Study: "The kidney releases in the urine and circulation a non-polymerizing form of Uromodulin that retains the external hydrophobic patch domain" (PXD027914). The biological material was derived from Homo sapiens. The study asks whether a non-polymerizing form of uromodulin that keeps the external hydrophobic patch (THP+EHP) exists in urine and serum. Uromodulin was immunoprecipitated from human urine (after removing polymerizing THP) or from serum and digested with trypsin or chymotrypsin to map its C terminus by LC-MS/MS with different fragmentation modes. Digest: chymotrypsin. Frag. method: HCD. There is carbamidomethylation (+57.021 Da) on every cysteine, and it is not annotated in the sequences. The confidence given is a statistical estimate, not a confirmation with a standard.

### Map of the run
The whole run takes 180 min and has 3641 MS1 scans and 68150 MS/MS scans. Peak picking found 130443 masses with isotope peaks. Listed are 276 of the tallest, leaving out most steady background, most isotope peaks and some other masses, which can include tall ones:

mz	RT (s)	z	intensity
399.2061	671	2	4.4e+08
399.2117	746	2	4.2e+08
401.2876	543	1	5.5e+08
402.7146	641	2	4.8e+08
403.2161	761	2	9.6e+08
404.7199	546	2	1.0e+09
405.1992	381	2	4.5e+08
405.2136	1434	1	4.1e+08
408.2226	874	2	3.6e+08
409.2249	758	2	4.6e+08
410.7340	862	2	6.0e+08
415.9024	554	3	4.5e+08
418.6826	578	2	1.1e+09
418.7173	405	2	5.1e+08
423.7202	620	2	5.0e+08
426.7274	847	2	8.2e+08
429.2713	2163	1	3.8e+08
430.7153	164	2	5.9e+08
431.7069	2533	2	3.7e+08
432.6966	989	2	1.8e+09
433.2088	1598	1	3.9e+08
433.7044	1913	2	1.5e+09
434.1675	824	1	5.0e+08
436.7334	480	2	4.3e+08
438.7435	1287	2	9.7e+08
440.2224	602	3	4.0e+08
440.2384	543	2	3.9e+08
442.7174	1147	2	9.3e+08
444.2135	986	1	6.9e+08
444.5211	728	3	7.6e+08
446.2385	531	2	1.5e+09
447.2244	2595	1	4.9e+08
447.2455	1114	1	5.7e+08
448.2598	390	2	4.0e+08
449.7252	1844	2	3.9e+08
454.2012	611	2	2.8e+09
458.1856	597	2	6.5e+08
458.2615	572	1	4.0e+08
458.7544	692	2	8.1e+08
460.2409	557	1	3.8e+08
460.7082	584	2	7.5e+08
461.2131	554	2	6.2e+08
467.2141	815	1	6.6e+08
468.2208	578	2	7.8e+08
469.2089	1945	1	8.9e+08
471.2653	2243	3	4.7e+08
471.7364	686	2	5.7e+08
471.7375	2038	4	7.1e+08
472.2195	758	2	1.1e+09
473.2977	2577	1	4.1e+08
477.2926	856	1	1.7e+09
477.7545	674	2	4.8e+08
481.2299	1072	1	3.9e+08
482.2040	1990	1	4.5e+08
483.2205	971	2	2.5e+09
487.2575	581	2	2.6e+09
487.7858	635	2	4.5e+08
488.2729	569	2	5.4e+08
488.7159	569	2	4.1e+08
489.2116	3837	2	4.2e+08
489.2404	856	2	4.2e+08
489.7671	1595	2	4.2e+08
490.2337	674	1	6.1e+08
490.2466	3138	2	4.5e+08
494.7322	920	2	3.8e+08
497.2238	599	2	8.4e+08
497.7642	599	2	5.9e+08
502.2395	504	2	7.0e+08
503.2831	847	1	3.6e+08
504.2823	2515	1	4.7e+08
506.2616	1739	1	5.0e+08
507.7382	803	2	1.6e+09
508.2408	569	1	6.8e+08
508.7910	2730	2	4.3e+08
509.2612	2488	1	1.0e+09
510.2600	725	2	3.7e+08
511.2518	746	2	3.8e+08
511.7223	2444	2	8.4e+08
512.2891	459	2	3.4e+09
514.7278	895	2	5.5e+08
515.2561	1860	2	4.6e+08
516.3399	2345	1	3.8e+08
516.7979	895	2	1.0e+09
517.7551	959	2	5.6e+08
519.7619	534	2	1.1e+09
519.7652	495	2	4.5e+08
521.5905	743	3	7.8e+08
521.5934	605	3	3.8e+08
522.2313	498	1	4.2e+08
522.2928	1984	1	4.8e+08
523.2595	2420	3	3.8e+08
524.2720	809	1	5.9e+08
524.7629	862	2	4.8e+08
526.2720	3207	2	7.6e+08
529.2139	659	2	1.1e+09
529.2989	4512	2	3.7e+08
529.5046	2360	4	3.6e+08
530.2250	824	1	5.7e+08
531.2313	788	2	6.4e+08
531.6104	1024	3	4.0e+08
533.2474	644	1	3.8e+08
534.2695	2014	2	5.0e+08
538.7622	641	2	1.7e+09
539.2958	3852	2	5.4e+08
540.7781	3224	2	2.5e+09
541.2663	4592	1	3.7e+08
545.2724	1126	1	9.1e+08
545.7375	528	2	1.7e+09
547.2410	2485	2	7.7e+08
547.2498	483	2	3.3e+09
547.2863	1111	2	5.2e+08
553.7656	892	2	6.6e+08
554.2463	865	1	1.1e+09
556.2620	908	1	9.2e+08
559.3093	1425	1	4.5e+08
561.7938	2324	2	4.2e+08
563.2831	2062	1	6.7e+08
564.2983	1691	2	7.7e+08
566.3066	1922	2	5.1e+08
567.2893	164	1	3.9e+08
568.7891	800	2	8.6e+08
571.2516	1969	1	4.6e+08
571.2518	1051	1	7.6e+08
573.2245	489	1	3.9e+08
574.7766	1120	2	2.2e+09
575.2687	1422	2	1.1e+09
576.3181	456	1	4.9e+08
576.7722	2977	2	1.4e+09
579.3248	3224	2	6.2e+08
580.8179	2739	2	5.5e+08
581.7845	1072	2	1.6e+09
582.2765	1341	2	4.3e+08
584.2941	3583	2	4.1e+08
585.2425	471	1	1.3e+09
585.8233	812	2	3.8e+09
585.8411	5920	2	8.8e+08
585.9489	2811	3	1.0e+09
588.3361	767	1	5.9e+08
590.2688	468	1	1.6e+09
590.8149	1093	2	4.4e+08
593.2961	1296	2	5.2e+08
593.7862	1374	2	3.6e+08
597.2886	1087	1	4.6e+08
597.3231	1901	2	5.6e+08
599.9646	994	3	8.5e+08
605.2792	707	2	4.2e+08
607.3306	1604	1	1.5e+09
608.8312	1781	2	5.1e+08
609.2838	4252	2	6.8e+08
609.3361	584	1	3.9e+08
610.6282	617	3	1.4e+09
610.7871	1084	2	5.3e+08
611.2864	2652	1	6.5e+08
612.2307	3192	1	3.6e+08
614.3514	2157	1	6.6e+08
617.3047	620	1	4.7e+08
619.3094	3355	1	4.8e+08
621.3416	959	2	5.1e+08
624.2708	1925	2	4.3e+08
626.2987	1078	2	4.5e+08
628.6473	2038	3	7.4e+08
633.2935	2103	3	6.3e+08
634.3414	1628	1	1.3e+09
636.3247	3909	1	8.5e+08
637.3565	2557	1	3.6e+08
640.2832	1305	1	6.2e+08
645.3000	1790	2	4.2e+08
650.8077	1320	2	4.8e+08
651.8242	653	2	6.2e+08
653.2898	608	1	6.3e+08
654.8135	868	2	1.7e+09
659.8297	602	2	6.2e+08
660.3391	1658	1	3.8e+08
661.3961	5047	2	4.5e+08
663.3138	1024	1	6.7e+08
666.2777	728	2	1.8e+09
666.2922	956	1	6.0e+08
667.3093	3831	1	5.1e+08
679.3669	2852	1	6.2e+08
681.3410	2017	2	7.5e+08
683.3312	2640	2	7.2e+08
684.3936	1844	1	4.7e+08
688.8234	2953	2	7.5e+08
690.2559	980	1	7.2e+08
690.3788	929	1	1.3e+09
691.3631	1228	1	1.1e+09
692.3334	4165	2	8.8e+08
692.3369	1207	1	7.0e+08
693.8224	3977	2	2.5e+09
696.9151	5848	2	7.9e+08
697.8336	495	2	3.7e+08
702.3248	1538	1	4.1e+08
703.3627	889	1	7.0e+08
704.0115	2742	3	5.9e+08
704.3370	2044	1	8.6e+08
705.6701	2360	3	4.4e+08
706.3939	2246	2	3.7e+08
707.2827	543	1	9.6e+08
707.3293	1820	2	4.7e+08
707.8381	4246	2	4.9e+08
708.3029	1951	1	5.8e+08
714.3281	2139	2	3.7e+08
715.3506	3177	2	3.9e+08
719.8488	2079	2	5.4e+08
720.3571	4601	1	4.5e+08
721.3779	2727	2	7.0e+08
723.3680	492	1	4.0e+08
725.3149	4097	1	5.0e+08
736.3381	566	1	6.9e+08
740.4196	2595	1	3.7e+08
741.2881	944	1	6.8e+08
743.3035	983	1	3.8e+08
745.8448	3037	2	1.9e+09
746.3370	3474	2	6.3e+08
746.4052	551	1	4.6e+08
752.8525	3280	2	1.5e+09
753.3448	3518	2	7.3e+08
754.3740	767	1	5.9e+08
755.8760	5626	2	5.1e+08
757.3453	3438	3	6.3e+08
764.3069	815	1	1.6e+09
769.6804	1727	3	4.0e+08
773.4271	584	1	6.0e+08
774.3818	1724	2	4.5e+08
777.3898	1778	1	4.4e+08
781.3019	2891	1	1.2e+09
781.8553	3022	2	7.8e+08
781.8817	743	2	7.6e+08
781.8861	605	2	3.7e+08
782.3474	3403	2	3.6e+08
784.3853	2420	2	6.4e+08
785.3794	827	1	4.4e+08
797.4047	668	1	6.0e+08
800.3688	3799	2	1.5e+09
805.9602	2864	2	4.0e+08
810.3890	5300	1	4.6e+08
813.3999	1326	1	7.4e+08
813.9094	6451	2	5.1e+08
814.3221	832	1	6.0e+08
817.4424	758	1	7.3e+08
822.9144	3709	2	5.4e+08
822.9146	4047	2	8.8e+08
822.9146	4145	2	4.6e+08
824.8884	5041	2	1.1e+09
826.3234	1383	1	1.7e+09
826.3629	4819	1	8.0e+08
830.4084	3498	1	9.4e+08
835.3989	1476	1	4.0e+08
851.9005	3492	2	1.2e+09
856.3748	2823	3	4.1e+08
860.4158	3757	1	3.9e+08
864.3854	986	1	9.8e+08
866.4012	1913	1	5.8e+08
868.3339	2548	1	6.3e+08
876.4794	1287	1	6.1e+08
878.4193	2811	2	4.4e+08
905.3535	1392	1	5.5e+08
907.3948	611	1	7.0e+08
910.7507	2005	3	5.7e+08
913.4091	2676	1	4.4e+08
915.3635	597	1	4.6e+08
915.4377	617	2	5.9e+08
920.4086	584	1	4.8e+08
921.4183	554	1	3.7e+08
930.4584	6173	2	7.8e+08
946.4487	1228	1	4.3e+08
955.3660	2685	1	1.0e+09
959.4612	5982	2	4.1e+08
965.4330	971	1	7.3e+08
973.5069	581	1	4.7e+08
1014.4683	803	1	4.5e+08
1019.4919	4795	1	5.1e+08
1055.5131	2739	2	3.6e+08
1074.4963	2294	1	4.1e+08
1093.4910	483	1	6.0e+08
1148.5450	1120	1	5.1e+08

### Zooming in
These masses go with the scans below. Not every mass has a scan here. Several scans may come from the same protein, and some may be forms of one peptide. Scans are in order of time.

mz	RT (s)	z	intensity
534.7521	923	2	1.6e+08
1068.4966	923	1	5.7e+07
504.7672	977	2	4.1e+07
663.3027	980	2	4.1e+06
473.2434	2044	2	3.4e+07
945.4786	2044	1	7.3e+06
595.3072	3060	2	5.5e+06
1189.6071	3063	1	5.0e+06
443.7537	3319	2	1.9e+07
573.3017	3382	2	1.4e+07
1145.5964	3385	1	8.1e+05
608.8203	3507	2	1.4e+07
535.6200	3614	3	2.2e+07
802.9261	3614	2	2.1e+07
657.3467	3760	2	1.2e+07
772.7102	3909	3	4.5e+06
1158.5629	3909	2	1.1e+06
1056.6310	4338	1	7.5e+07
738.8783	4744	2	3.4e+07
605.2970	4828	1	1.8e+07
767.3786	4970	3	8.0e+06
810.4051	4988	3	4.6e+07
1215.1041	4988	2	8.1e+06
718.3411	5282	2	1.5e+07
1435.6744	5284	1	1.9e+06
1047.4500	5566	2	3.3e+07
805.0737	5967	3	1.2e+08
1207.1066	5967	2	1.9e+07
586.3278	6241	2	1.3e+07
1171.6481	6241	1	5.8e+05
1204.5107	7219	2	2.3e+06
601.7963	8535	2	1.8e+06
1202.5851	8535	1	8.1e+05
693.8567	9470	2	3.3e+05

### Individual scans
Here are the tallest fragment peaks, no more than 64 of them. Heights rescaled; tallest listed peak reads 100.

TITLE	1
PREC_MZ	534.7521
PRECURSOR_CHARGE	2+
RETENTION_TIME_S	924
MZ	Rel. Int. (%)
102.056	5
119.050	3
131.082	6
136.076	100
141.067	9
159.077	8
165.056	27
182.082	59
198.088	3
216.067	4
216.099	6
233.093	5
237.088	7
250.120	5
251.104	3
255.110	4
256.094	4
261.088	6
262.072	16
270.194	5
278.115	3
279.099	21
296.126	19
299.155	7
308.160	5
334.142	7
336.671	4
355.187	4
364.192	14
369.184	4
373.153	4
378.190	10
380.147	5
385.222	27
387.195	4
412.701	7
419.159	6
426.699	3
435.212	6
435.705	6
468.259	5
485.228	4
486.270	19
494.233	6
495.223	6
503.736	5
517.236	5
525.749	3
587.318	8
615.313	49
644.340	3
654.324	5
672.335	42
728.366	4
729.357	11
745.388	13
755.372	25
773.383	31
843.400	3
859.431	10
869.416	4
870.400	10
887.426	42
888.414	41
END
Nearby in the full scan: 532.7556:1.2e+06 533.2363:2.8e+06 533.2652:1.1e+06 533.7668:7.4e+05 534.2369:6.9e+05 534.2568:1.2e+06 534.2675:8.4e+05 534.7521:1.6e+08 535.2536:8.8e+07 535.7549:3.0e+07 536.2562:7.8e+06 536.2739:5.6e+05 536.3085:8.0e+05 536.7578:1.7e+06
Best candidate: RIDTEGTNY
Est. probability: 99%
Source protein: Pro-epidermal growth factor (EGF, P01133)
Peak assignments:
mz,ion
182.082,y1
296.126,y2
270.194,b2
385.222,b3
486.270,b4
615.313,b5
308.160,b5^2
672.335,b6
336.671,b6^2
773.383,b7
387.195,b7^2
887.426,b8
278.115,y2-H2O
279.099,y2-NH3
380.147,y3-NH3
468.259,b4-H2O
299.155,b5-H2O^2
654.324,b6-H2O
755.372,b7-H2O
378.190,b7-H2O^2
869.416,b8-H2O
870.400,b8-NH3
435.212,b8-H2O^2
435.705,b8-NH3^2
587.318,a5
644.340,a6
745.388,a7
859.431,a8
525.749,p-H2O^2
131.082,int. GT-CO
141.067,int. GT-H2O
159.077,int. GT
198.088,int. TN-H2O
216.099,int. TN
102.056,Imm-E
136.076,Imm-Y

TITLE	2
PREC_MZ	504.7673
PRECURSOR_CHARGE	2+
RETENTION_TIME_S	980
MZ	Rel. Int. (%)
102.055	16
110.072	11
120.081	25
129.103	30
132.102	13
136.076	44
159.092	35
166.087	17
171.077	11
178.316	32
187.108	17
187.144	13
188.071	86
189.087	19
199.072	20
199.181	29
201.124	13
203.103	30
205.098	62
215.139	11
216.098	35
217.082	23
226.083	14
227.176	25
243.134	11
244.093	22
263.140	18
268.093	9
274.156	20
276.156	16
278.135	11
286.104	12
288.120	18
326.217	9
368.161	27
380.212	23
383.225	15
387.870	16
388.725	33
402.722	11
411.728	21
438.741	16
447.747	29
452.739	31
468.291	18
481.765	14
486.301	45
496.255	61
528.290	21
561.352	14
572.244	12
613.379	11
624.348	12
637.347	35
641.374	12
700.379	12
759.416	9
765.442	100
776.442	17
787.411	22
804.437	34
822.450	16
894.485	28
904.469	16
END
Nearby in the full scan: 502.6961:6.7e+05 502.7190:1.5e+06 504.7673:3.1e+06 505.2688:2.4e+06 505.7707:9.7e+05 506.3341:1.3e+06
Best candidate: NEKRIYW
Est. probability: 95%
Source protein: Pro-epidermal growth factor (EGF, P01133)
Peak assignments:
mz,ion
205.098,y1
368.161,y2
637.347,y4
765.442,y5
383.225,y5^2
894.485,y6
447.747,y6^2
244.093,b2
528.290,b4
641.374,b5
804.437,b6
402.722,b6^2
438.741,y6-H2O^2
226.083,b2-H2O
624.348,b5-NH3
787.411,b6-NH3
216.098,a2
613.379,a5
776.442,a6
496.255,p-NH3^2
561.352,int. KRIY
102.055,Imm-E
136.076,Imm-Y
159.092,Imm-W

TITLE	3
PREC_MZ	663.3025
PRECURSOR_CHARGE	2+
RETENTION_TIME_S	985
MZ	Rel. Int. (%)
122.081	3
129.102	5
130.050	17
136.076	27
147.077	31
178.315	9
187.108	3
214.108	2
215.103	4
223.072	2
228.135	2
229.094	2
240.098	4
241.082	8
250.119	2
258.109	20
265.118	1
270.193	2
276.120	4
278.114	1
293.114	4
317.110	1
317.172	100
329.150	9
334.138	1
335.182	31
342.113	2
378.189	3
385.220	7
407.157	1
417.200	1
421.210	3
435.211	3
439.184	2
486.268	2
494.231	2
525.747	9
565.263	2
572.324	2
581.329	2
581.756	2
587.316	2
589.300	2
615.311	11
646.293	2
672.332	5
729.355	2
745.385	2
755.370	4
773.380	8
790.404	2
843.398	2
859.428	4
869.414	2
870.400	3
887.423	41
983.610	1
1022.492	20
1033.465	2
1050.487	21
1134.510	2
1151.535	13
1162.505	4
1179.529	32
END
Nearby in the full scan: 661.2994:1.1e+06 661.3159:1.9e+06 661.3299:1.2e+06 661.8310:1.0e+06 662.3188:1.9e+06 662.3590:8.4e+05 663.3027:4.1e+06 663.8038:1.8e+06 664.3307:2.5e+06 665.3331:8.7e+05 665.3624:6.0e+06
Compared with scan 1, this peptide measures about 257.10 Da heavier. Recurring here: that scan's b2, b3, b4, b5, b6, b7 and b8. Shifted by that mass: that scan's y1 to 439.184 (y3 here).
Best candidate: RIDTEGTNYEQ
Est. probability: 99%
Source protein: Pro-epidermal growth factor (EGF, P01133)
Peak assignments:
mz,ion
147.077,y1
276.120,y2
439.184,y3
270.193,b2
385.220,b3
486.268,b4
615.311,b5
672.332,b6
773.380,b7
887.423,b8
1050.487,b9
525.747,b9^2
1179.529,b10
130.050,y1-NH3
258.109,y2-H2O
755.370,b7-H2O
378.189,b7-H2O^2
869.414,b8-H2O
870.400,b8-NH3
435.211,b8-H2O^2
1033.465,b9-NH3
1162.505,b10-NH3
581.756,b10-NH3^2
587.316,a5
745.385,a7
859.428,a8
1022.492,a9
1151.535,a10
250.119,int. NY-CO
265.118,int. YE-CO
278.114,int. NY
293.114,int. YE
407.157,int. NYE
136.076,Imm-Y

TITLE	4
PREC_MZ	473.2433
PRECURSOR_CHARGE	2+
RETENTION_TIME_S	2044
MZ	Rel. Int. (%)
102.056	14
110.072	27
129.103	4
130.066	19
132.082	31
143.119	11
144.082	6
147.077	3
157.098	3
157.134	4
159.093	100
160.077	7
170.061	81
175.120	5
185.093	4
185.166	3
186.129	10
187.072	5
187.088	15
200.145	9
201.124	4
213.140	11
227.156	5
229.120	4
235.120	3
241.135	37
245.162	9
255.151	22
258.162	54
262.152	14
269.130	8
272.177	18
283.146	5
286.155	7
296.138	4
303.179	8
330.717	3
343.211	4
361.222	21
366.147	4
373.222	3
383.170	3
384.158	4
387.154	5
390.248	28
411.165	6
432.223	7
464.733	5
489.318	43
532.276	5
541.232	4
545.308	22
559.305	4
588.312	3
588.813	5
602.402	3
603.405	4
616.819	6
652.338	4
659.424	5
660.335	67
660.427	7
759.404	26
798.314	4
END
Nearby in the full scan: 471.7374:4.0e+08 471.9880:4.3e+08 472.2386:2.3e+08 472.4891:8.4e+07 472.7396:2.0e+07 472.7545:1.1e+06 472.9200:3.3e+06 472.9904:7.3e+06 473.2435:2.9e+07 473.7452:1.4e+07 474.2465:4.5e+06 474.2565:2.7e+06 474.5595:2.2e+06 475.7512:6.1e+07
Best candidate: WVDLERQ
Est. probability: 99%
Source protein: Pro-epidermal growth factor (EGF, P01133)
Peak assignments:
mz,ion
147.077,y1
303.179,y2
432.223,y3
545.308,y4
660.335,y5
759.404,y6
286.155,b2
383.170,b3-H2O
258.162,a2
464.733,p-NH3^2
102.056,Imm-E
159.093,Imm-W

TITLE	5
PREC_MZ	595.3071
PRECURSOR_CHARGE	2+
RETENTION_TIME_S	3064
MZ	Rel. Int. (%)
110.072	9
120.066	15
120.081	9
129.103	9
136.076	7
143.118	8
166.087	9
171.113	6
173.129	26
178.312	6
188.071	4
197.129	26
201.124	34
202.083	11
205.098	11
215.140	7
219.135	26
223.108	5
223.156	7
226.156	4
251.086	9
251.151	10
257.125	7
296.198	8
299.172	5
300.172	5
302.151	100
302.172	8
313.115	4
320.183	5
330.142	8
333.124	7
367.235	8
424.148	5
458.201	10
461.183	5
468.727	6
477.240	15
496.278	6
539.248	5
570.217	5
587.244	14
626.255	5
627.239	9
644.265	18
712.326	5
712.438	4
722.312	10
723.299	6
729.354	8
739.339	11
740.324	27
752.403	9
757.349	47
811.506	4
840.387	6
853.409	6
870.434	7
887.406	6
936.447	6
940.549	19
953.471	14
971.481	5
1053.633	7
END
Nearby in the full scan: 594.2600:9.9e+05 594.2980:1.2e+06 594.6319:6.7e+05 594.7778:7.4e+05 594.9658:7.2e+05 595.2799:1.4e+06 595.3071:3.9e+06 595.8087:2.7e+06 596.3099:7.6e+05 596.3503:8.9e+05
Best candidate: SNQQEGIITVT
Est. probability: 99%
Source protein: Pro-epidermal growth factor (EGF, P01133)
Peak assignments:
mz,ion
120.066,y1
219.135,y2
320.183,y3
202.083,b2
330.142,b3
458.201,b4
587.244,b5
644.265,b6
757.349,b7
870.434,b8
971.481,b9
201.124,y2-H2O
302.172,y3-H2O
313.115,b3-NH3
570.217,b5-NH3
626.255,b6-H2O
627.239,b6-NH3
739.339,b7-H2O
740.324,b7-NH3
853.409,b8-NH3
953.471,b9-H2O
729.354,a7
143.118,int. GI-CO
171.113,int. GI
197.129,int. IT-H2O
215.140,int. IT
257.125,int. QQ

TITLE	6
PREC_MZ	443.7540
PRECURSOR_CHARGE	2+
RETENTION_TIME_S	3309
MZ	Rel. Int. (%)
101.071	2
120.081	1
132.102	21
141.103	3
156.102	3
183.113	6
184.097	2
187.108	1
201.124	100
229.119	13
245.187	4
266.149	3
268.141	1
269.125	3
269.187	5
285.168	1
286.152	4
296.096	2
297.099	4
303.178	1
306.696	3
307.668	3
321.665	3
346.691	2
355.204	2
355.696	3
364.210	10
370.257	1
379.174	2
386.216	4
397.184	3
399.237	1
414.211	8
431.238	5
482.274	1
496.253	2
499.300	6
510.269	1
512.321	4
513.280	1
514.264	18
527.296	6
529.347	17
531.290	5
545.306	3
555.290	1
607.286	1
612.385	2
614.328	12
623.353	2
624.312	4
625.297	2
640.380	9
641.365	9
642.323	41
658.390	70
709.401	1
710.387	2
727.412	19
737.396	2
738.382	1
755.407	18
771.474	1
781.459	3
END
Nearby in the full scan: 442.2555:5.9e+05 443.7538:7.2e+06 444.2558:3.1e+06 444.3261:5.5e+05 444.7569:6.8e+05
Best candidate: EVERQLL
Est. probability: 40%
Competing matches: DLERQLL, 40%
Another sequence also explains some of the peaks.
Peak assignments for the first candidate:
mz,ion
132.102,y1
245.187,y2
529.347,y4
658.390,y5
229.119,b2
514.264,b4
642.323,b5
321.665,b5^2
755.407,b6
512.321,y4-NH3
640.380,y5-H2O
641.365,y5-NH3
496.253,b4-H2O
624.312,b5-H2O
625.297,b5-NH3
737.396,b6-H2O
738.382,b6-NH3
201.124,a2
614.328,a5
727.412,a6
268.141,int. ER-H2O
285.168,int. RQ
286.152,int. ER
414.211,int. ERQ
513.280,int. VERQ
527.296,int. ERQL
101.071,Imm-Q

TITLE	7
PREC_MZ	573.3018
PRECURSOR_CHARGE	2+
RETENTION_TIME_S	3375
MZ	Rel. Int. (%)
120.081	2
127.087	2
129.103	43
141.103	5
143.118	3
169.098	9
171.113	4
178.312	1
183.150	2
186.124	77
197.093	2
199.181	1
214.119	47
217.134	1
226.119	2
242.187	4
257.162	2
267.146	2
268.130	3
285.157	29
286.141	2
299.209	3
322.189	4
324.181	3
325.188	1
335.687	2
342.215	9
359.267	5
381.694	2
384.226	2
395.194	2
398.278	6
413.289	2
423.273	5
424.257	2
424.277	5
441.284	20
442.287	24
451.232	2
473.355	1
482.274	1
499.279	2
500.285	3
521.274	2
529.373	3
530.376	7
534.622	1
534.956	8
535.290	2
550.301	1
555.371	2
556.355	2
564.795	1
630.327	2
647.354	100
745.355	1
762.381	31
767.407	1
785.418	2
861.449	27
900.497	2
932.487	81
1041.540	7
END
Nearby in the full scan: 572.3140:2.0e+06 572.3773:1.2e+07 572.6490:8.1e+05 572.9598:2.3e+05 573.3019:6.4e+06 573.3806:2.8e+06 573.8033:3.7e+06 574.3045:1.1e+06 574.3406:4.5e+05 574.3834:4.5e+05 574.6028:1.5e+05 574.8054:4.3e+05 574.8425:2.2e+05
Best candidate: NVAVDPVERF
Est. probability: 99%
Source protein: Pro-epidermal growth factor (EGF, P01133)
Peak assignments:
mz,ion
322.189,y2
451.232,y3
550.301,y4
647.354,y5
324.181,y5^2
762.381,y6
381.694,y6^2
861.449,y7
932.487,y8
214.119,b2
285.157,b3
384.226,b4
630.327,y5-NH3
745.355,y6-NH3
197.093,b2-NH3
267.146,b3-H2O
268.130,b3-NH3
186.124,a2
257.162,a3
564.795,p-NH3^2
143.118,int. VA-CO
171.113,int. VA
286.141,int. AVD
482.274,int. PVER
120.081,Imm-F

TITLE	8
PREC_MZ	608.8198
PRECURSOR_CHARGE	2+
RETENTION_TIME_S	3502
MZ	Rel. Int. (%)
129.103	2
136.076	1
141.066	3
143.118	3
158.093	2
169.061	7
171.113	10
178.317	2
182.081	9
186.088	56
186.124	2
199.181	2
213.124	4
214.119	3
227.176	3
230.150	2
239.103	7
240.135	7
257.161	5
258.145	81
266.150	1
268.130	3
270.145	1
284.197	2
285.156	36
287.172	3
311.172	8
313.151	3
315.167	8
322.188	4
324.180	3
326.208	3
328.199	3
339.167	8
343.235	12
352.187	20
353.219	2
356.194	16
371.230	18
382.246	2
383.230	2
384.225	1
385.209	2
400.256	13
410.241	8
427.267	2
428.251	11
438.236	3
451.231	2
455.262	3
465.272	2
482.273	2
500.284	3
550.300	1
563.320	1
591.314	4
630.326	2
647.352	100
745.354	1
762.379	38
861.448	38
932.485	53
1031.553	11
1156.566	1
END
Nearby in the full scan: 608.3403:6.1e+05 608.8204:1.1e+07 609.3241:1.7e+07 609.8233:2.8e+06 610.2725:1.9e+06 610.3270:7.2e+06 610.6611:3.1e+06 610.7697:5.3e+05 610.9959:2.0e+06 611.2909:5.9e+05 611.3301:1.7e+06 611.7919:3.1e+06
Compared with scan 7, this peptide measures about 71.04 Da heavier. Shared peaks include scan 7's y2, y3, y4, y5, y5^2, y6, y7 and y8. Moved by the same mass: that scan's b2 to 285.156 (b3 here), b3 to 356.194 (b4 here), b4 to 455.262 (b5 here).
Best candidate: ANVAVDPVERF
Est. probability: 99%
Source protein: Pro-epidermal growth factor (EGF, P01133)
Peak assignments:
mz,ion
322.188,y2
451.231,y3
550.300,y4
647.352,y5
324.180,y5^2
762.379,y6
861.448,y7
932.485,y8
1031.553,y9
186.088,b2
285.156,b3
356.194,b4
455.262,b5
630.326,y5-NH3
745.354,y6-NH3
169.061,b2-NH3
268.130,b3-NH3
339.167,b4-NH3
438.236,b5-NH3
158.093,a2
257.161,a3
328.199,a4
427.267,a5
143.118,int. VA-CO
171.113,int. VA
186.124,int. NV-CO
214.119,int. NV
384.225,int. NVAV
385.209,int. VAVD
482.273,int. PVER

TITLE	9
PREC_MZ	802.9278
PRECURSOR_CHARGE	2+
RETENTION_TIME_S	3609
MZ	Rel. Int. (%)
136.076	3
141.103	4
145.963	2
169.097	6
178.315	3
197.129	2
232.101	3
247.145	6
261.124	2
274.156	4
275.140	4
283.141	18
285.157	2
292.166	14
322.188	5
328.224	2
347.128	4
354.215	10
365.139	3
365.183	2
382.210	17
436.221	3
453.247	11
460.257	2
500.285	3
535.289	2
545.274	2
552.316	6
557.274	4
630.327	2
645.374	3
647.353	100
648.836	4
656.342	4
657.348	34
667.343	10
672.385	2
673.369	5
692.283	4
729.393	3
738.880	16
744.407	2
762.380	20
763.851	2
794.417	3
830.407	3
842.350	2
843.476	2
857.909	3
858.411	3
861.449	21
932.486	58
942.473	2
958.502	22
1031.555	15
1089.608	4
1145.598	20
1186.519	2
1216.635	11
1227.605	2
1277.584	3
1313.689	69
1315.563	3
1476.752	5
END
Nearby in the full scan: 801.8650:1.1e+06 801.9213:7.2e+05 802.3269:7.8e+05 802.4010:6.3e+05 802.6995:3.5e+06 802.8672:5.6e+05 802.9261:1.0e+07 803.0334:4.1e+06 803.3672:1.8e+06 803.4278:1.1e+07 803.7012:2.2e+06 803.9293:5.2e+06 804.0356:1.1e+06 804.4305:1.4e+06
Against scan 8, this peptide measures about 388.22 Da heavier. Recurring here: that scan's y2, y5, y6, y7, y8 and y9. Shifted by that mass: that scan's b3 to 673.369 (b6 here), b4 to 744.407 (b7 here), b5 to 843.476 (b8 here).
Best candidate: KYPANVAVDPVERF
Est. probability: 99%
Source protein: Pro-epidermal growth factor (EGF, P01133)
Peak assignments:
mz,ion
322.188,y2
647.353,y5
762.380,y6
861.449,y7
932.486,y8
1031.555,y9
1145.598,y10
1216.635,y11
1313.689,y12
657.348,y12^2
1476.752,y13
738.880,y13^2
292.166,b2
460.257,b4
673.369,b6
744.407,b7
843.476,b8
958.502,b9
630.327,y5-NH3
648.836,y12-NH3^2
274.156,b2-H2O
275.140,b2-NH3
557.274,b5-NH3
656.342,b6-NH3
645.374,a6
794.417,p-NH3^2
141.103,int. PA-CO
169.097,int. PA
197.129,int. PV
261.124,int. YP
283.141,int. PAN
285.157,int. ANV
382.210,int. PANV
453.247,int. PANVA
552.316,int. PANVAV
136.076,Imm-Y

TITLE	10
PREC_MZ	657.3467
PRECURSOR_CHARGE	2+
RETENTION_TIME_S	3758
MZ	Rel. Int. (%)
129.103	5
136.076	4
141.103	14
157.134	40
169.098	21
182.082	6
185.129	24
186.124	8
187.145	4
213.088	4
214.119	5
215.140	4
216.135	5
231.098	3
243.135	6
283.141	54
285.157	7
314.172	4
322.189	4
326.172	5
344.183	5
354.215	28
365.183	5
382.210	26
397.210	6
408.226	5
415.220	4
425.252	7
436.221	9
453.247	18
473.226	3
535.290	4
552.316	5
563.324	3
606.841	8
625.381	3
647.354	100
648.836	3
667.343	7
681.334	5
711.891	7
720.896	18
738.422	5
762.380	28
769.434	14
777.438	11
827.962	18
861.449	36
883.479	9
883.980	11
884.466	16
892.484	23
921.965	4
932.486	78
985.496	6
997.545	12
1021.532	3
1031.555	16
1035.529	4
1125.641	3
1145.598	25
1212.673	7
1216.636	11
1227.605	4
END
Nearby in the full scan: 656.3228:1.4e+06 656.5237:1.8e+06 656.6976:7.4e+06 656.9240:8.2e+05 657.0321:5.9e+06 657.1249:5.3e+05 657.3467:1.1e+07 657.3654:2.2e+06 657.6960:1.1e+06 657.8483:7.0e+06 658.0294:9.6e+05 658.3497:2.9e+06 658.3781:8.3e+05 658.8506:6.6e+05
Relative to scan 8, this peptide measures about 97.05 Da heavier. Shared peaks include scan 8's y2, y5, y6, y7, y8 and y9. Moved by the same mass: that scan's b2 to 283.141 (b3 here), b3 to 382.210 (b4 here), b4 to 453.247 (b5 here), b5 to 552.316 (b6 here).
Best candidate: PANVAVDPVERF
Est. probability: 99%
Source protein: Pro-epidermal growth factor (EGF, P01133)
Peak assignments:
mz,ion
322.189,y2
647.354,y5
762.380,y6
861.449,y7
932.486,y8
1031.555,y9
1145.598,y10
1216.636,y11
169.098,b2
283.141,b3
382.210,b4
453.247,b5
552.316,b6
667.343,b7
365.183,b4-NH3
436.221,b5-NH3
535.290,b6-NH3
141.103,a2
354.215,a4
425.252,a5
648.836,p-NH3^2
186.124,int. NV-CO
213.088,int. DP
214.119,int. NV
285.157,int. ANV
326.172,int. PVE

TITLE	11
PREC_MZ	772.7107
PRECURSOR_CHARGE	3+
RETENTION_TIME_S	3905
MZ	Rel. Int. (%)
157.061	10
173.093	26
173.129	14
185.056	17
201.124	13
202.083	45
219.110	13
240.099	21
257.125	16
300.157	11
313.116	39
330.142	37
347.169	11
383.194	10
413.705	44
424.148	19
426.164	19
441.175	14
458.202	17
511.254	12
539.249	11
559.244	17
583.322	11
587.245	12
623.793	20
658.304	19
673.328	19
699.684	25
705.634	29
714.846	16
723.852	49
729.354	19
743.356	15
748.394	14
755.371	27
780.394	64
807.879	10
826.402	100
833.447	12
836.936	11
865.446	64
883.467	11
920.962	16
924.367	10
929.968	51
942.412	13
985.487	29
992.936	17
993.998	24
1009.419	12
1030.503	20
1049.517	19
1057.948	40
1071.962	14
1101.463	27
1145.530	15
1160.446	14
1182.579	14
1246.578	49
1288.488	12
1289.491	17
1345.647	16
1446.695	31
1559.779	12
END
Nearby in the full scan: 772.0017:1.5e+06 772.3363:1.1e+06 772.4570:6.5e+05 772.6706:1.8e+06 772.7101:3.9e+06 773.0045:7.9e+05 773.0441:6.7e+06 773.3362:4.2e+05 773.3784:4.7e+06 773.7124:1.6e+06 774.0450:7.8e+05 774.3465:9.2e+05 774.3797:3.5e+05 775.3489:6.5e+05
Against scan 5, the neutral mass is about 1126.51 Da heavier. The peaks in common include that scan's b2, b3, b4 and b5. Moved by the same mass: that scan's y1 to 1246.578 (y11 here), y2 to 1345.647 (y12 here), y3 to 1446.695 (y13 here).
Best candidate: SNQQEGIITVTDM(+15.99)KGN(+0.98)NSHIL
Est. probability: 95%
Source protein: Pro-epidermal growth factor (EGF, P01133)
Peak assignments:
mz,ion
583.322,y5
755.371,y7
883.467,y8
1030.503,y9
1145.530,y10
1246.578,y11
623.793,y11^2
1345.647,y12
673.328,y12^2
1446.695,y13
723.852,y13^2
1559.779,y14
780.394,y14^2
836.936,y15^2
865.446,y16^2
929.968,y17^2
993.998,y18^2
202.083,b2
330.142,b3
458.202,b4
587.245,b5
1182.579,y11-CH4SO
714.846,y13-H2O^2
748.394,y14-CH4SO^2
833.447,y16-CH4SO^2
920.962,y17-H2O^2
985.487,y18-NH3^2
1049.517,y19-NH3^2
185.056,b2-NH3
313.116,b3-NH3
441.175,b4-NH3
173.129,int. TV-CO
201.124,int. TV
257.125,int. QQ
300.157,int. EGI

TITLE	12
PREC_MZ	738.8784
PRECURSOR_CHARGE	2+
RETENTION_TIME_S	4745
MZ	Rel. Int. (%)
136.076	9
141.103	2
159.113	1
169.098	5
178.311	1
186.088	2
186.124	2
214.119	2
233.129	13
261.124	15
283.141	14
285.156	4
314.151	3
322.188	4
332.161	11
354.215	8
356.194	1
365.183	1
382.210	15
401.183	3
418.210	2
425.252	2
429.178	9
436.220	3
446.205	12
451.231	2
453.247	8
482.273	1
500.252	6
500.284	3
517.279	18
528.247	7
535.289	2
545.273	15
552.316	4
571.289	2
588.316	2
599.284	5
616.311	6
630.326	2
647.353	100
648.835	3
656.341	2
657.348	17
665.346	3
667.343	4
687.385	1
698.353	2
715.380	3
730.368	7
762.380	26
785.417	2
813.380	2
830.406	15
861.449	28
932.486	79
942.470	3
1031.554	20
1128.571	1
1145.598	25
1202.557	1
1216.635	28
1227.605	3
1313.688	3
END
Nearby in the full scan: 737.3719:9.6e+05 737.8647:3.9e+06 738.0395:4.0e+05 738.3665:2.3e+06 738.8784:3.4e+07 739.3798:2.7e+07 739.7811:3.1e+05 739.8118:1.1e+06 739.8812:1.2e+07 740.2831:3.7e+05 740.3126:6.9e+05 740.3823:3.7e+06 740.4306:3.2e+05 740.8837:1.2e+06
Relative to scan 9, the neutral mass is about 128.10 Da lighter. Shared peaks include that scan's y6, y7, y8, y9, y10, y11, y12 and y12^2. Moved by the same mass: scan 9's b4 to 332.161 (b3 here), b6 to 545.273 (b5 here), b7 to 616.311 (b6 here), b8 to 715.380 (b7 here), b9 to 830.406 (b8 here).
Best candidate: YPANVAVDPVERF
Est. probability: 99%
Source protein: Pro-epidermal growth factor (EGF, P01133)
Peak assignments:
mz,ion
322.188,y2
451.231,y3
647.353,y5
762.380,y6
861.449,y7
932.486,y8
1031.554,y9
1145.598,y10
1216.635,y11
1313.688,y12
657.348,y12^2
261.124,b2
332.161,b3
446.205,b4
545.273,b5
616.311,b6
715.380,b7
830.406,b8
656.341,b12^2
630.326,y5-NH3
1128.571,y10-NH3
648.835,y12-NH3^2
314.151,b3-H2O
429.178,b4-NH3
528.247,b5-NH3
599.284,b6-NH3
698.353,b7-NH3
813.380,b8-NH3
233.129,a2
418.210,a4
517.279,a5
588.316,a6
687.385,a7
730.368,p-NH3^2
141.103,int. PA-CO
169.098,int. PA
186.088,int. AN
186.124,int. NV-CO
214.119,int. NV
283.141,int. PAN
285.156,int. ANV
356.194,int. ANVA
382.210,int. PANV
453.247,int. PANVA
482.273,int. PVER
552.316,int. PANVAV
136.076,Imm-Y

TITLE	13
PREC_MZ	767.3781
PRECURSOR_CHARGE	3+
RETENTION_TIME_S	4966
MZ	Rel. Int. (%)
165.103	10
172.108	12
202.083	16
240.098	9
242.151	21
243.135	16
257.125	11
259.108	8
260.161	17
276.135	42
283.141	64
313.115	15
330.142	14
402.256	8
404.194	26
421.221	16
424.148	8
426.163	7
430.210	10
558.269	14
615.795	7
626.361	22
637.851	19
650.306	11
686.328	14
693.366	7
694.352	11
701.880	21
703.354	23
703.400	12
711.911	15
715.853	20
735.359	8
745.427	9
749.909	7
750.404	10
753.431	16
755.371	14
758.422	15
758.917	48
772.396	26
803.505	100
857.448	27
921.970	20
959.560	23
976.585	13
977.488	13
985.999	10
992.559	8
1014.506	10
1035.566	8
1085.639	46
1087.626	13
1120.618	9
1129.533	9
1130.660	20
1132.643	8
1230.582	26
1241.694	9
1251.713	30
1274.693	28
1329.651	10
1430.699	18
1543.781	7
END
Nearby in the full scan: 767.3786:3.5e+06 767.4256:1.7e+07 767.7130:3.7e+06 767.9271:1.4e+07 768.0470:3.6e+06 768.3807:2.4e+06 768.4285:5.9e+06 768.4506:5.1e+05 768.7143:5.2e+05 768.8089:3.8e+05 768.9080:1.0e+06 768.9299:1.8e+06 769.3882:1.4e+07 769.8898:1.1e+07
Best candidate: SNQQEGIITVTDMKGNN(+0.98)SHIL
Est. probability: 50%
Competing matches: SNQQEGIITVTDMKGN(+0.98)NSHIL, 45%
The fragments leave the site open.
Source protein: Pro-epidermal growth factor (EGF, P01133)
Peak assignments for the first candidate:
mz,ion
755.371,y7
1014.506,y9
1129.533,y10
1230.582,y11
615.795,y11^2
1329.651,y12
1430.699,y13
715.853,y13^2
1543.781,y14
772.396,y14^2
857.448,y16^2
921.970,y17^2
985.999,y18^2
202.083,b2
330.142,b3
977.488,y18-NH3^2
313.115,b3-NH3

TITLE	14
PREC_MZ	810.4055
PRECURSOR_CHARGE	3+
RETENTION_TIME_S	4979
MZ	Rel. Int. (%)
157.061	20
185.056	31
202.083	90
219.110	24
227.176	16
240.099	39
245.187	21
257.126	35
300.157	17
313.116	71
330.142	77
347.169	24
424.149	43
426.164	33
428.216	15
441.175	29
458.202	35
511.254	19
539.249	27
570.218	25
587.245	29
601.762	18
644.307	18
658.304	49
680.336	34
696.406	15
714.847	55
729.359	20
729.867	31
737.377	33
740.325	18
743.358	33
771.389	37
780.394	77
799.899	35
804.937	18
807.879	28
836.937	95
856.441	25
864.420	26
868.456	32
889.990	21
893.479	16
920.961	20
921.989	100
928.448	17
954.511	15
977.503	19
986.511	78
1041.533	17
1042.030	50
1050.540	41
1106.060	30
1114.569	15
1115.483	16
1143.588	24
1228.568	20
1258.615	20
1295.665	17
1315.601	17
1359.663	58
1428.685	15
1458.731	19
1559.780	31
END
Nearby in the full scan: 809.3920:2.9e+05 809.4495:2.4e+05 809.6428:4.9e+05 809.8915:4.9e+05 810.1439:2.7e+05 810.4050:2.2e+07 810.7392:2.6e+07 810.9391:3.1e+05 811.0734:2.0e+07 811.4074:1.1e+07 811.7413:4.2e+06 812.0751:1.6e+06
Against scan 11, the neutral mass is about 113.08 Da heavier. Recurring here: that scan's b2, b3, b4 and b5. Shifted by that mass: scan 11's y5 to 696.406 (y6 here), y7 to 868.456 (y8 here), y9 to 1143.588 (y10 here), y10 to 1258.615 (y11 here), y11 to 1359.663 (y12 here).
Best candidate: SNQQEGIITVTDM(+15.99)KGN(+0.98)NSHILL
Est. probability: 90%
Competing matches: SNQQEGIITVTDM(+15.99)KGNN(+0.98)SHILL, 5%
The fragments leave the site open.
Source protein: Pro-epidermal growth factor (EGF, P01133)
Peak assignments for the first candidate:
mz,ion
245.187,y2
696.406,y6
868.456,y8
1143.588,y10
1258.615,y11
1359.663,y12
680.336,y12^2
1458.731,y13
729.867,y13^2
1559.780,y14
780.394,y14^2
836.937,y15^2
893.479,y16^2
921.989,y17^2
986.511,y18^2
1050.540,y19^2
1114.569,y20^2
202.083,b2
330.142,b3
458.202,b4
587.245,b5
227.176,y2-H2O
1295.665,y12-CH4SO
771.389,y14-H2O^2
804.937,y15-CH4SO^2
889.990,y17-CH4SO^2
954.511,y18-CH4SO^2
977.503,y18-H2O^2
1041.533,y19-H2O^2
1042.030,y19-NH3^2
1106.060,y20-NH3^2
185.056,b2-NH3
313.116,b3-NH3
441.175,b4-NH3
570.218,b5-NH3
740.325,b7-NH3
257.126,int. QQ
300.157,int. EGI
428.216,int. QEGI

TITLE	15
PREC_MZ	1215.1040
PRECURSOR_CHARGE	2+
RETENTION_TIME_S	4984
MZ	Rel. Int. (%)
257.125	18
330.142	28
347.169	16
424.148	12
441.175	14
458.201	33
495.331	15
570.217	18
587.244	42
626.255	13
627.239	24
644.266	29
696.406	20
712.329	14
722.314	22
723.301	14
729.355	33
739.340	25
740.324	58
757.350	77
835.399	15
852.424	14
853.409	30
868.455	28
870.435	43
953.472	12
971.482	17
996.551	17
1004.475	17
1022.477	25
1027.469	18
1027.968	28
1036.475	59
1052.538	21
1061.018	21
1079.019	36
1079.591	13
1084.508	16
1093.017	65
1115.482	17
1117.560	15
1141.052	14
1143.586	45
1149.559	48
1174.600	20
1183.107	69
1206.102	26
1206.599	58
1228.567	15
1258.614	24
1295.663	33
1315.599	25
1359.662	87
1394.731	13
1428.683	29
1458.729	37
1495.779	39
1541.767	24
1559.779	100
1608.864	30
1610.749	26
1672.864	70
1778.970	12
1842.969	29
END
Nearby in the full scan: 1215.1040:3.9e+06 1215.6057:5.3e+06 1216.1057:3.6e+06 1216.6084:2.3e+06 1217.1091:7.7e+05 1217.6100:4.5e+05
Same neutral mass as scan 14, in a different charge state and at about the same time. Shared peaks include that scan's b5, y6, y8, y10, y11, y12, y13 and y14.
Best candidate: SNQQEGIITVTDM(+15.99)KGN(+0.98)NSHILL
Est. probability: 95%
Source protein: Pro-epidermal growth factor (EGF, P01133)
Peak assignments:
mz,ion
495.331,y4
696.406,y6
868.455,y8
996.551,y9
1143.586,y10
1258.614,y11
1359.662,y12
1458.729,y13
1559.779,y14
1672.864,y15
1842.969,y17
330.142,b3
458.201,b4
587.244,b5
644.266,b6
757.350,b7
870.435,b8
971.482,b9
1036.475,b19^2
1093.017,b20^2
1149.559,b21^2
1079.591,y10-CH4SO
1295.663,y12-CH4SO
1394.731,y13-CH4SO
1495.779,y14-CH4SO
1541.767,y14-H2O
1608.864,y15-CH4SO
1778.970,y17-CH4SO
441.175,b4-NH3
570.217,b5-NH3
626.255,b6-H2O
627.239,b6-NH3
739.340,b7-H2O
740.324,b7-NH3
852.424,b8-H2O
853.409,b8-NH3
953.472,b9-H2O
1052.538,b10-H2O
1027.469,b19-H2O^2
1027.968,b19-NH3^2
1084.508,b20-NH3^2
1141.052,b21-NH3^2
729.355,a7
1183.107,p-CH4SO^2
1206.102,p-H2O^2
1206.599,p-NH3^2
257.125,int. QQ

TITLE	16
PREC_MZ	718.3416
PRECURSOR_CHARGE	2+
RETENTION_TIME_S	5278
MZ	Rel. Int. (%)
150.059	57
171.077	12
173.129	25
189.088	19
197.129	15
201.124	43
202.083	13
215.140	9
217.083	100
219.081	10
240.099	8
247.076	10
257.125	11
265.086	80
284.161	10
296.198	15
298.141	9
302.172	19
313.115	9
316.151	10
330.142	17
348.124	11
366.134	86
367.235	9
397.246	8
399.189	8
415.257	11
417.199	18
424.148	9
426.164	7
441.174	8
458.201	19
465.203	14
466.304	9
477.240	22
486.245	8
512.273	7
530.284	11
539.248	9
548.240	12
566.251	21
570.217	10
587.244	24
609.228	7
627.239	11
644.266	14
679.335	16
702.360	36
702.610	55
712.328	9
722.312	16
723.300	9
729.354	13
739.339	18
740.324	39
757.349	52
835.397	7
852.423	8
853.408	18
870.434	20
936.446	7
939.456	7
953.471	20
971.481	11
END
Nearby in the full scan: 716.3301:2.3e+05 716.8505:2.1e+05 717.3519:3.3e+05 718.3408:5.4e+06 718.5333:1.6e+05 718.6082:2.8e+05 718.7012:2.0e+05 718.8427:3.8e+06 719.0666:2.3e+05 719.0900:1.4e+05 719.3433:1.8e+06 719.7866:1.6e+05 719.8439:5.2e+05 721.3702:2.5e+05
Against scan 5, the neutral mass is about 246.07 Da heavier. Recurring here: scan 5's b2, b3, b4, b5, b6, b7, b8 and b9. Moved by the same mass: scan 5's y1 to 366.134 (y3 here), y2 to 465.203 (y4 here), y3 to 566.251 (y5 here).
Best candidate: SNQQEGIITVTDM
Est. probability: 99%
Source protein: Pro-epidermal growth factor (EGF, P01133)
Peak assignments:
mz,ion
150.059,y1
265.086,y2
366.134,y3
465.203,y4
566.251,y5
679.335,y6
202.083,b2
330.142,b3
458.201,b4
587.244,b5
644.266,b6
757.349,b7
870.434,b8
971.481,b9
247.076,y2-H2O
348.124,y3-H2O
548.240,y5-H2O
313.115,b3-NH3
441.174,b4-NH3
570.217,b5-NH3
627.239,b6-NH3
739.339,b7-H2O
740.324,b7-NH3
852.423,b8-H2O
853.408,b8-NH3
953.471,b9-H2O
729.354,a7
173.129,int. TV-CO
189.088,int. TD-CO
197.129,int. IT-H2O
201.124,int. TV
215.140,int. IT
217.083,int. TD
257.125,int. QQ
284.161,int. TVT-H2O
298.141,int. VTD-H2O
302.172,int. TVT
316.151,int. VTD
415.257,int. ITVT
417.199,int. TVTD

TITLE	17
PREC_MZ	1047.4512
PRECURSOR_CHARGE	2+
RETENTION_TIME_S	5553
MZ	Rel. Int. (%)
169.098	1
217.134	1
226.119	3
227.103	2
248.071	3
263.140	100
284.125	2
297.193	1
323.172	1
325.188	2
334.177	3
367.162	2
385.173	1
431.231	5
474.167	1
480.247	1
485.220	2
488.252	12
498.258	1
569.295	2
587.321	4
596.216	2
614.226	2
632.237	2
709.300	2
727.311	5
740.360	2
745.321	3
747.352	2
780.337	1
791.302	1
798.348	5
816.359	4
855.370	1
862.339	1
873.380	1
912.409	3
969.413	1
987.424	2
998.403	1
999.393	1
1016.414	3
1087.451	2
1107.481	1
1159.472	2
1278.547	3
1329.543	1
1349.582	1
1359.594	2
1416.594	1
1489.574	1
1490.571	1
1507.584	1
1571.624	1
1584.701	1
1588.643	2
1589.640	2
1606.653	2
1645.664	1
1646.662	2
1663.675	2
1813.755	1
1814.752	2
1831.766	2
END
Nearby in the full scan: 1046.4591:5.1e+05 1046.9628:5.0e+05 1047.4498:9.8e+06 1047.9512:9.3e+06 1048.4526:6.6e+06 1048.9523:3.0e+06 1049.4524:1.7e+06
Best candidate: SCPEGTLAGNGN(+0.98)STCVGPAPF
Est. probability: 95%
Source protein: Pro-epidermal growth factor (EGF, P01133)
Peak assignments:
mz,ion
263.140,y2
334.177,y3
431.231,y4
488.252,y5
587.321,y6
747.352,y7
1107.481,y11
1278.547,y13
1349.582,y14
248.071,b2
474.167,b4
632.237,b6
745.321,b7
816.359,b8
873.380,b9
987.424,b10
1159.472,b12
1507.584,b15
1606.653,b16
1663.675,b17
1831.766,b19
614.226,b6-H2O
727.311,b7-H2O
798.348,b8-H2O
855.370,b9-H2O
969.413,b10-H2O
1329.543,b14-H2O
1489.574,b15-H2O
1490.571,b15-NH3
1588.643,b16-H2O
1589.640,b16-NH3
1645.664,b17-H2O
1646.662,b17-NH3
1813.755,b19-H2O
1814.752,b19-NH3
169.098,int. PA
226.119,int. GPA
227.103,int. PE
284.125,int. PEG
323.172,int. GPAP
325.188,int. VGPA
385.173,int. PEGT
498.258,int. PEGTL
569.295,int. PEGTLA

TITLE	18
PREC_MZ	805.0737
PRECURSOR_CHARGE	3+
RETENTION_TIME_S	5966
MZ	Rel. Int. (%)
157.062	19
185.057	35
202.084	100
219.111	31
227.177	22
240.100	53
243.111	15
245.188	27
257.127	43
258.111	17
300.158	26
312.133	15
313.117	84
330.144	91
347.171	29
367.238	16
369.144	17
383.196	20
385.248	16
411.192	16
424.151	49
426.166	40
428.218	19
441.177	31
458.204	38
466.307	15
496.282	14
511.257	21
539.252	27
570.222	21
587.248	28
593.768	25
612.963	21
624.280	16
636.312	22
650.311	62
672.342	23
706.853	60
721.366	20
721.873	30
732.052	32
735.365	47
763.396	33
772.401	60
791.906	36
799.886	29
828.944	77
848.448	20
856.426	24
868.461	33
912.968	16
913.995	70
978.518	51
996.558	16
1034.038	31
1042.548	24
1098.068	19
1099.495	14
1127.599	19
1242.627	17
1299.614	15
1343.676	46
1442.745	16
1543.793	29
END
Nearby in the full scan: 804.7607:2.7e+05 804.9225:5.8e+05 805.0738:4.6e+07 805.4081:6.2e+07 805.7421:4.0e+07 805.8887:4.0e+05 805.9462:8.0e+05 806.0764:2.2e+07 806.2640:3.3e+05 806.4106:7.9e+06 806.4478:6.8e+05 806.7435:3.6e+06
Best candidate: SNQQEGIITVTDMKGNN(+0.98)SHILL
Est. probability: 50%
Competing matches: SNQQEGIITVTDMKGN(+0.98)NSHILL, 45%
The fragments leave the site open.
Source protein: Pro-epidermal growth factor (EGF, P01133)
Peak assignments for the first candidate:
mz,ion
245.188,y2
868.461,y8
996.558,y9
1127.599,y10
1242.627,y11
1343.676,y12
672.342,y12^2
1442.745,y13
721.873,y13^2
1543.793,y14
772.401,y14^2
828.944,y15^2
913.995,y17^2
978.518,y18^2
1042.548,y19^2
202.084,b2
330.144,b3
458.204,b4
587.248,b5
227.177,y2-H2O
763.396,y14-H2O^2
1034.038,y19-NH3^2
1098.068,y20-NH3^2
185.057,b2-NH3
312.133,b3-H2O
313.117,b3-NH3
441.177,b4-NH3
570.222,b5-NH3
240.100,int. QE-H2O
243.111,int. NQ
257.127,int. QQ
258.111,int. QE
300.158,int. EGI
385.248,int. GIIT
428.218,int. QEGI

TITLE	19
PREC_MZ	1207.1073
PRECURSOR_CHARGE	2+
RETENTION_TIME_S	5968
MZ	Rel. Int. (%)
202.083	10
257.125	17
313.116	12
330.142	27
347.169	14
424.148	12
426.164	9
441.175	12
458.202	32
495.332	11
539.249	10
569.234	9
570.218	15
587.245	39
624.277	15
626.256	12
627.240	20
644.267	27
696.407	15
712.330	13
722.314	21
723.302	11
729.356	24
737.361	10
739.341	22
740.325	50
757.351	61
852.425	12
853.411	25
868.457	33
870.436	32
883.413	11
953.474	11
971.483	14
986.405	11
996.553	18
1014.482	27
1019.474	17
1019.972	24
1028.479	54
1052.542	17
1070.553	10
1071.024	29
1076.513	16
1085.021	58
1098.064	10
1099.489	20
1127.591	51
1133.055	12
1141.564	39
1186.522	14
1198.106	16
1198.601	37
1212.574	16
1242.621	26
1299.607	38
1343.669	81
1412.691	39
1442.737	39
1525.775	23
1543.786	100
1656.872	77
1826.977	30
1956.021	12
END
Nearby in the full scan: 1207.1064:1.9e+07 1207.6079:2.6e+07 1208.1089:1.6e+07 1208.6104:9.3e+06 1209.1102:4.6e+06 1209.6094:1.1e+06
Against scan 15, this peptide measures about 15.99 Da lighter. The peaks in common include that scan's b6, b7, b8, b9, y4, y6, y8 and y9. Moved by the same mass, divided by the ion's charge: that scan's b19^2 to 1028.479, b20^2 to 1085.021, b21^2 to 1141.564, y10 to 1127.591, y11 to 1242.621.
Best candidate: SNQQEGIITVTDMKGN(+0.98)NSHILL
Est. probability: 95%
Source protein: Pro-epidermal growth factor (EGF, P01133)
Peak assignments:
mz,ion
495.332,y4
696.407,y6
868.457,y8
996.553,y9
1127.591,y10
1242.621,y11
1343.669,y12
1442.737,y13
1543.786,y14
1656.872,y15
1826.977,y17
1956.021,y18
202.083,b2
330.142,b3
458.202,b4
587.245,b5
644.267,b6
757.351,b7
870.436,b8
971.483,b9
1070.553,b10
1028.479,b19^2
1085.021,b20^2
1141.564,b21^2
1525.775,y14-H2O
1098.064,y20-NH3^2
313.116,b3-NH3
441.175,b4-NH3
569.234,b5-H2O
570.218,b5-NH3
626.256,b6-H2O
627.240,b6-NH3
739.341,b7-H2O
740.325,b7-NH3
852.425,b8-H2O
853.411,b8-NH3
953.474,b9-H2O
1052.542,b10-H2O
1019.474,b19-H2O^2
1019.972,b19-NH3^2
1076.513,b20-NH3^2
1133.055,b21-NH3^2
729.356,a7
1198.106,p-H2O^2
1198.601,p-NH3^2
257.125,int. QQ

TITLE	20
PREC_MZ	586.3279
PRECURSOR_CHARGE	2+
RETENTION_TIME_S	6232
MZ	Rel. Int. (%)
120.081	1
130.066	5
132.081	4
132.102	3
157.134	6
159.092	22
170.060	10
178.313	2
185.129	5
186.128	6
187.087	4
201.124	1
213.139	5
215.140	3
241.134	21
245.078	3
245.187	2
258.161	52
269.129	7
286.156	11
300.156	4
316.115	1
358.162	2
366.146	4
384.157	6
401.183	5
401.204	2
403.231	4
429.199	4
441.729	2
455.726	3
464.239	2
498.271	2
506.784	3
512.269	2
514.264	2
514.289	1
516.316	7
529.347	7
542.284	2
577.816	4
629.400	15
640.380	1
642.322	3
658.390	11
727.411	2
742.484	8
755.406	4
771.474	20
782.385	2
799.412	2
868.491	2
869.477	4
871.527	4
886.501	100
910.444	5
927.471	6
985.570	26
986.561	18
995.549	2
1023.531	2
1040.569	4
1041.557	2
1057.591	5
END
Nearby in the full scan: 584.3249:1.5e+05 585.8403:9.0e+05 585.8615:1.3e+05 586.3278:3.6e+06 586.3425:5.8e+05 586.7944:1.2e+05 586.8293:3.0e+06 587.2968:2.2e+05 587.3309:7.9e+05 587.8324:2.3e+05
Relative to scan 4, the neutral mass is about 226.17 Da heavier. Shared peaks include that scan's b2. Shifted by that mass: scan 4's y2 to 529.347 (y4 here), y3 to 658.390 (y5 here), y4 to 771.474 (y6 here), y5 to 886.501 (y7 here), y6 to 985.570 (y8 here).
Best candidate: WVDLERQLL
Est. probability: 99%
Source protein: Pro-epidermal growth factor (EGF, P01133)
Peak assignments:
mz,ion
132.102,y1
245.187,y2
529.347,y4
658.390,y5
771.474,y6
886.501,y7
985.570,y8
286.156,b2
401.183,b3
514.264,b4
799.412,b6
927.471,b7
464.239,b7^2
640.380,y5-H2O
868.491,y7-H2O
869.477,y7-NH3
782.385,b6-NH3
910.444,b7-NH3
455.726,b7-NH3^2
1023.531,b8-NH3
512.269,b8-NH3^2
258.161,a2
577.816,p-NH3^2
358.162,int. DLE
159.092,Imm-W
Probable co-eluting peptide: LADEIIIRDL, 2+, precursor 585.84. Ions: b2 185.129, b3 300.156, y3 403.231, b4 429.199, y4 516.316, b5 542.284, y5 629.400, y6 742.484, y7 871.527, y8 986.561, y9 1057.591

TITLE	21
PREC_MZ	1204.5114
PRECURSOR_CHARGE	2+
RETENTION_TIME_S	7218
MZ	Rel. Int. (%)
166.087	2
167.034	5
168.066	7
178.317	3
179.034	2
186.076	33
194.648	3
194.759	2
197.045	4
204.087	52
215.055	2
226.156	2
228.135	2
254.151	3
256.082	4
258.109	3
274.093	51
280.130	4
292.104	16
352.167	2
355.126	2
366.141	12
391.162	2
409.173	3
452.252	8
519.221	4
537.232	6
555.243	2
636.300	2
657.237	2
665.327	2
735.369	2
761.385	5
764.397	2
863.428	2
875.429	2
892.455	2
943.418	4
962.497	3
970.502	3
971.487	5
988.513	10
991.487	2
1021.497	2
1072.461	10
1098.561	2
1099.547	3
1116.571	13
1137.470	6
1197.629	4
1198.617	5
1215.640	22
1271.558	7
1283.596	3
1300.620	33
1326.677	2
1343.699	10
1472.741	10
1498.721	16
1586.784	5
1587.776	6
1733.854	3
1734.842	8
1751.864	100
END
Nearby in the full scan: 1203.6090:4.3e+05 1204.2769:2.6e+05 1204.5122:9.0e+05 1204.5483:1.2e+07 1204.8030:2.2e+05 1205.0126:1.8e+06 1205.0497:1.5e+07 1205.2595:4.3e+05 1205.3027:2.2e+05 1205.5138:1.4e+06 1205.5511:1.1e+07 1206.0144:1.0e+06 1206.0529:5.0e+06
Best candidate: none found

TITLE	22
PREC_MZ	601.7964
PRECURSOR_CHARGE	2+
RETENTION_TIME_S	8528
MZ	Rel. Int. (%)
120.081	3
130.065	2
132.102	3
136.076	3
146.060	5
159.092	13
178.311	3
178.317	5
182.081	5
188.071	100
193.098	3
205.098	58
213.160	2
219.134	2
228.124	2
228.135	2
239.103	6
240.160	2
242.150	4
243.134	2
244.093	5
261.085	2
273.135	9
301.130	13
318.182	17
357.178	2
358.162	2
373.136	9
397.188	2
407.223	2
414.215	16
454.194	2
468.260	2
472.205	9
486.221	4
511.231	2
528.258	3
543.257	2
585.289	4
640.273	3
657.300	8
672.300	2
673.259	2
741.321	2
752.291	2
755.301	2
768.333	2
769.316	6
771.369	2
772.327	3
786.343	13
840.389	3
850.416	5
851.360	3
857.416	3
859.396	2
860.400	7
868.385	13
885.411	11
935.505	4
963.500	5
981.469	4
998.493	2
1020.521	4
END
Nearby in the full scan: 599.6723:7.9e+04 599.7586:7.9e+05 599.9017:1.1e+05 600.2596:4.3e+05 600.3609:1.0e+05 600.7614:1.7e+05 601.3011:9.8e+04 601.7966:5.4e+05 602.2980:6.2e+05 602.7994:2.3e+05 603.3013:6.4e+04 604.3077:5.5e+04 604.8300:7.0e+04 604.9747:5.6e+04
Best candidate: NWINEEVIW
Est. probability: 99%
Source protein: Pro-epidermal growth factor (EGF, P01133)
Peak assignments:
mz,ion
205.098,y1
318.182,y2
301.130,b2
414.215,b3
528.258,b4
657.300,b5
786.343,b6
885.411,b7
998.493,b8
771.369,y6-H2O
397.188,b3-NH3
511.231,b4-NH3
640.273,b5-NH3
768.333,b6-H2O
769.316,b6-NH3
868.385,b7-NH3
981.469,b8-NH3
273.135,a2
857.416,a7
213.160,int. VI
228.135,int. IN
244.093,int. NE
357.178,int. INE
358.162,int. EEV
373.136,int. NEE
472.205,int. NEEV
486.221,int. INEE
543.257,int. WINE
159.092,Imm-W

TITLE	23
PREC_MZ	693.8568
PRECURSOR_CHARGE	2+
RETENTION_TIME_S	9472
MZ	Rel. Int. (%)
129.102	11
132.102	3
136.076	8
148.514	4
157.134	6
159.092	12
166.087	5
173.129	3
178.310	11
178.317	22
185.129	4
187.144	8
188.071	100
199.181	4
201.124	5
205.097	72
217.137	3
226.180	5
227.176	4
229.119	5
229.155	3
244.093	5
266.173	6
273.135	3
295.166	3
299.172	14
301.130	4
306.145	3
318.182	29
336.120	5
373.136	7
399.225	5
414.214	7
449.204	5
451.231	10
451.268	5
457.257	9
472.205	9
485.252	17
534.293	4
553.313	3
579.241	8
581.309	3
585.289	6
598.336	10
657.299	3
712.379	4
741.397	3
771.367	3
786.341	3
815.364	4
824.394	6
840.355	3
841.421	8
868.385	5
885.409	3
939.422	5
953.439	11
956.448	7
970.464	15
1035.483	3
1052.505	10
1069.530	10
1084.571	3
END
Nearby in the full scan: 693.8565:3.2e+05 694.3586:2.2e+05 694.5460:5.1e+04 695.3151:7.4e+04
Compared with scan 22, this peptide measures about 184.12 Da heavier. Shared peaks include scan 22's y1 and y2. Moved by the same mass: that scan's b2 to 485.252 (b4 here), b3 to 598.336 (b5 here), b4 to 712.379 (b6 here), b5 to 841.421 (b7 here), b6 to 970.464 (b8 here).
Best candidate: AINWINEEVIW
Est. probability: 99%
Source protein: Pro-epidermal growth factor (EGF, P01133)
Peak assignments:
mz,ion
205.097,y1
318.182,y2
185.129,b2
299.172,b3
485.252,b4
598.336,b5
712.379,b6
841.421,b7
970.464,b8
1069.530,b9
771.367,y6-H2O
581.309,b5-NH3
824.394,b7-NH3
953.439,b8-NH3
1052.505,b9-NH3
157.134,a2
457.257,a4
373.136,int. NEE
414.214,int. INW
472.205,int. NEEV
159.092,Imm-W

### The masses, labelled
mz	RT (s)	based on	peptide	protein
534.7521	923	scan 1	RIDTEGTNY	EGF
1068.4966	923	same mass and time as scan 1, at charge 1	RIDTEGTNY	EGF
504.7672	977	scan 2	NEKRIYW	EGF
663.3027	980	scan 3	RIDTEGTNYEQ	EGF
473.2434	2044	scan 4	WVDLERQ	EGF
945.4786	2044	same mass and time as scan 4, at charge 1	WVDLERQ	EGF
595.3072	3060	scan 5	SNQQEGIITVT	EGF
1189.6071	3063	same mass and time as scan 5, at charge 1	SNQQEGIITVT	EGF
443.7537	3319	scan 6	EVERQLL (only a guess)	-
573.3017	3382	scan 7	NVAVDPVERF	EGF
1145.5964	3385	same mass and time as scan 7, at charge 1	NVAVDPVERF	EGF
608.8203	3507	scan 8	ANVAVDPVERF	EGF
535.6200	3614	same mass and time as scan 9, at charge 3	KYPANVAVDPVERF	EGF
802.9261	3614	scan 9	KYPANVAVDPVERF	EGF
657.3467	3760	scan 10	PANVAVDPVERF	EGF
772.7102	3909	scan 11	SNQQEGIITVTDM(+15.99)KGN(+0.98)NSHIL	EGF
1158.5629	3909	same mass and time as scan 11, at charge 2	SNQQEGIITVTDM(+15.99)KGN(+0.98)NSHIL	EGF
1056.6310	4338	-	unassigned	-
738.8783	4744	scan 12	YPANVAVDPVERF	EGF
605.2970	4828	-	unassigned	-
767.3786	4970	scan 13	SNQQEGIITVTDMKGNN(+0.98)SHIL (site uncertain)	EGF
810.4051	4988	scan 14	SNQQEGIITVTDM(+15.99)KGN(+0.98)NSHILL (site uncertain)	EGF
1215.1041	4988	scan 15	SNQQEGIITVTDM(+15.99)KGN(+0.98)NSHILL	EGF
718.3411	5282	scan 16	SNQQEGIITVTDM	EGF
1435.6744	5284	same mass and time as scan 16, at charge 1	SNQQEGIITVTDM	EGF
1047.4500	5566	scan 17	SCPEGTLAGNGN(+0.98)STCVGPAPF	EGF
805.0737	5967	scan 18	SNQQEGIITVTDMKGNN(+0.98)SHILL (site uncertain)	EGF
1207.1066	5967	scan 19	SNQQEGIITVTDMKGN(+0.98)NSHILL	EGF
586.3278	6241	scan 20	WVDLERQLL	EGF
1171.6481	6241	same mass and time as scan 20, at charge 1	WVDLERQLL	EGF
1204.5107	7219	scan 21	unassigned	-
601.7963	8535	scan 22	NWINEEVIW	EGF
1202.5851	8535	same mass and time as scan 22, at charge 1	NWINEEVIW	EGF
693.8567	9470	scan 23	AINWINEEVIW	EGF

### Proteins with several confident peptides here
- Scans 1, 2, 3, 4, 5, 7, 8, 9, 10, 11, 12, 13, 14, 15, 16, 17, 18, 19, 20, 22 and 23: 17 peptides of Pro-epidermal growth factor (EGF, P01133). These scans cover residues 27-47, 58-68, 84-98, 122-154 and 158-171 of its 1207 residues.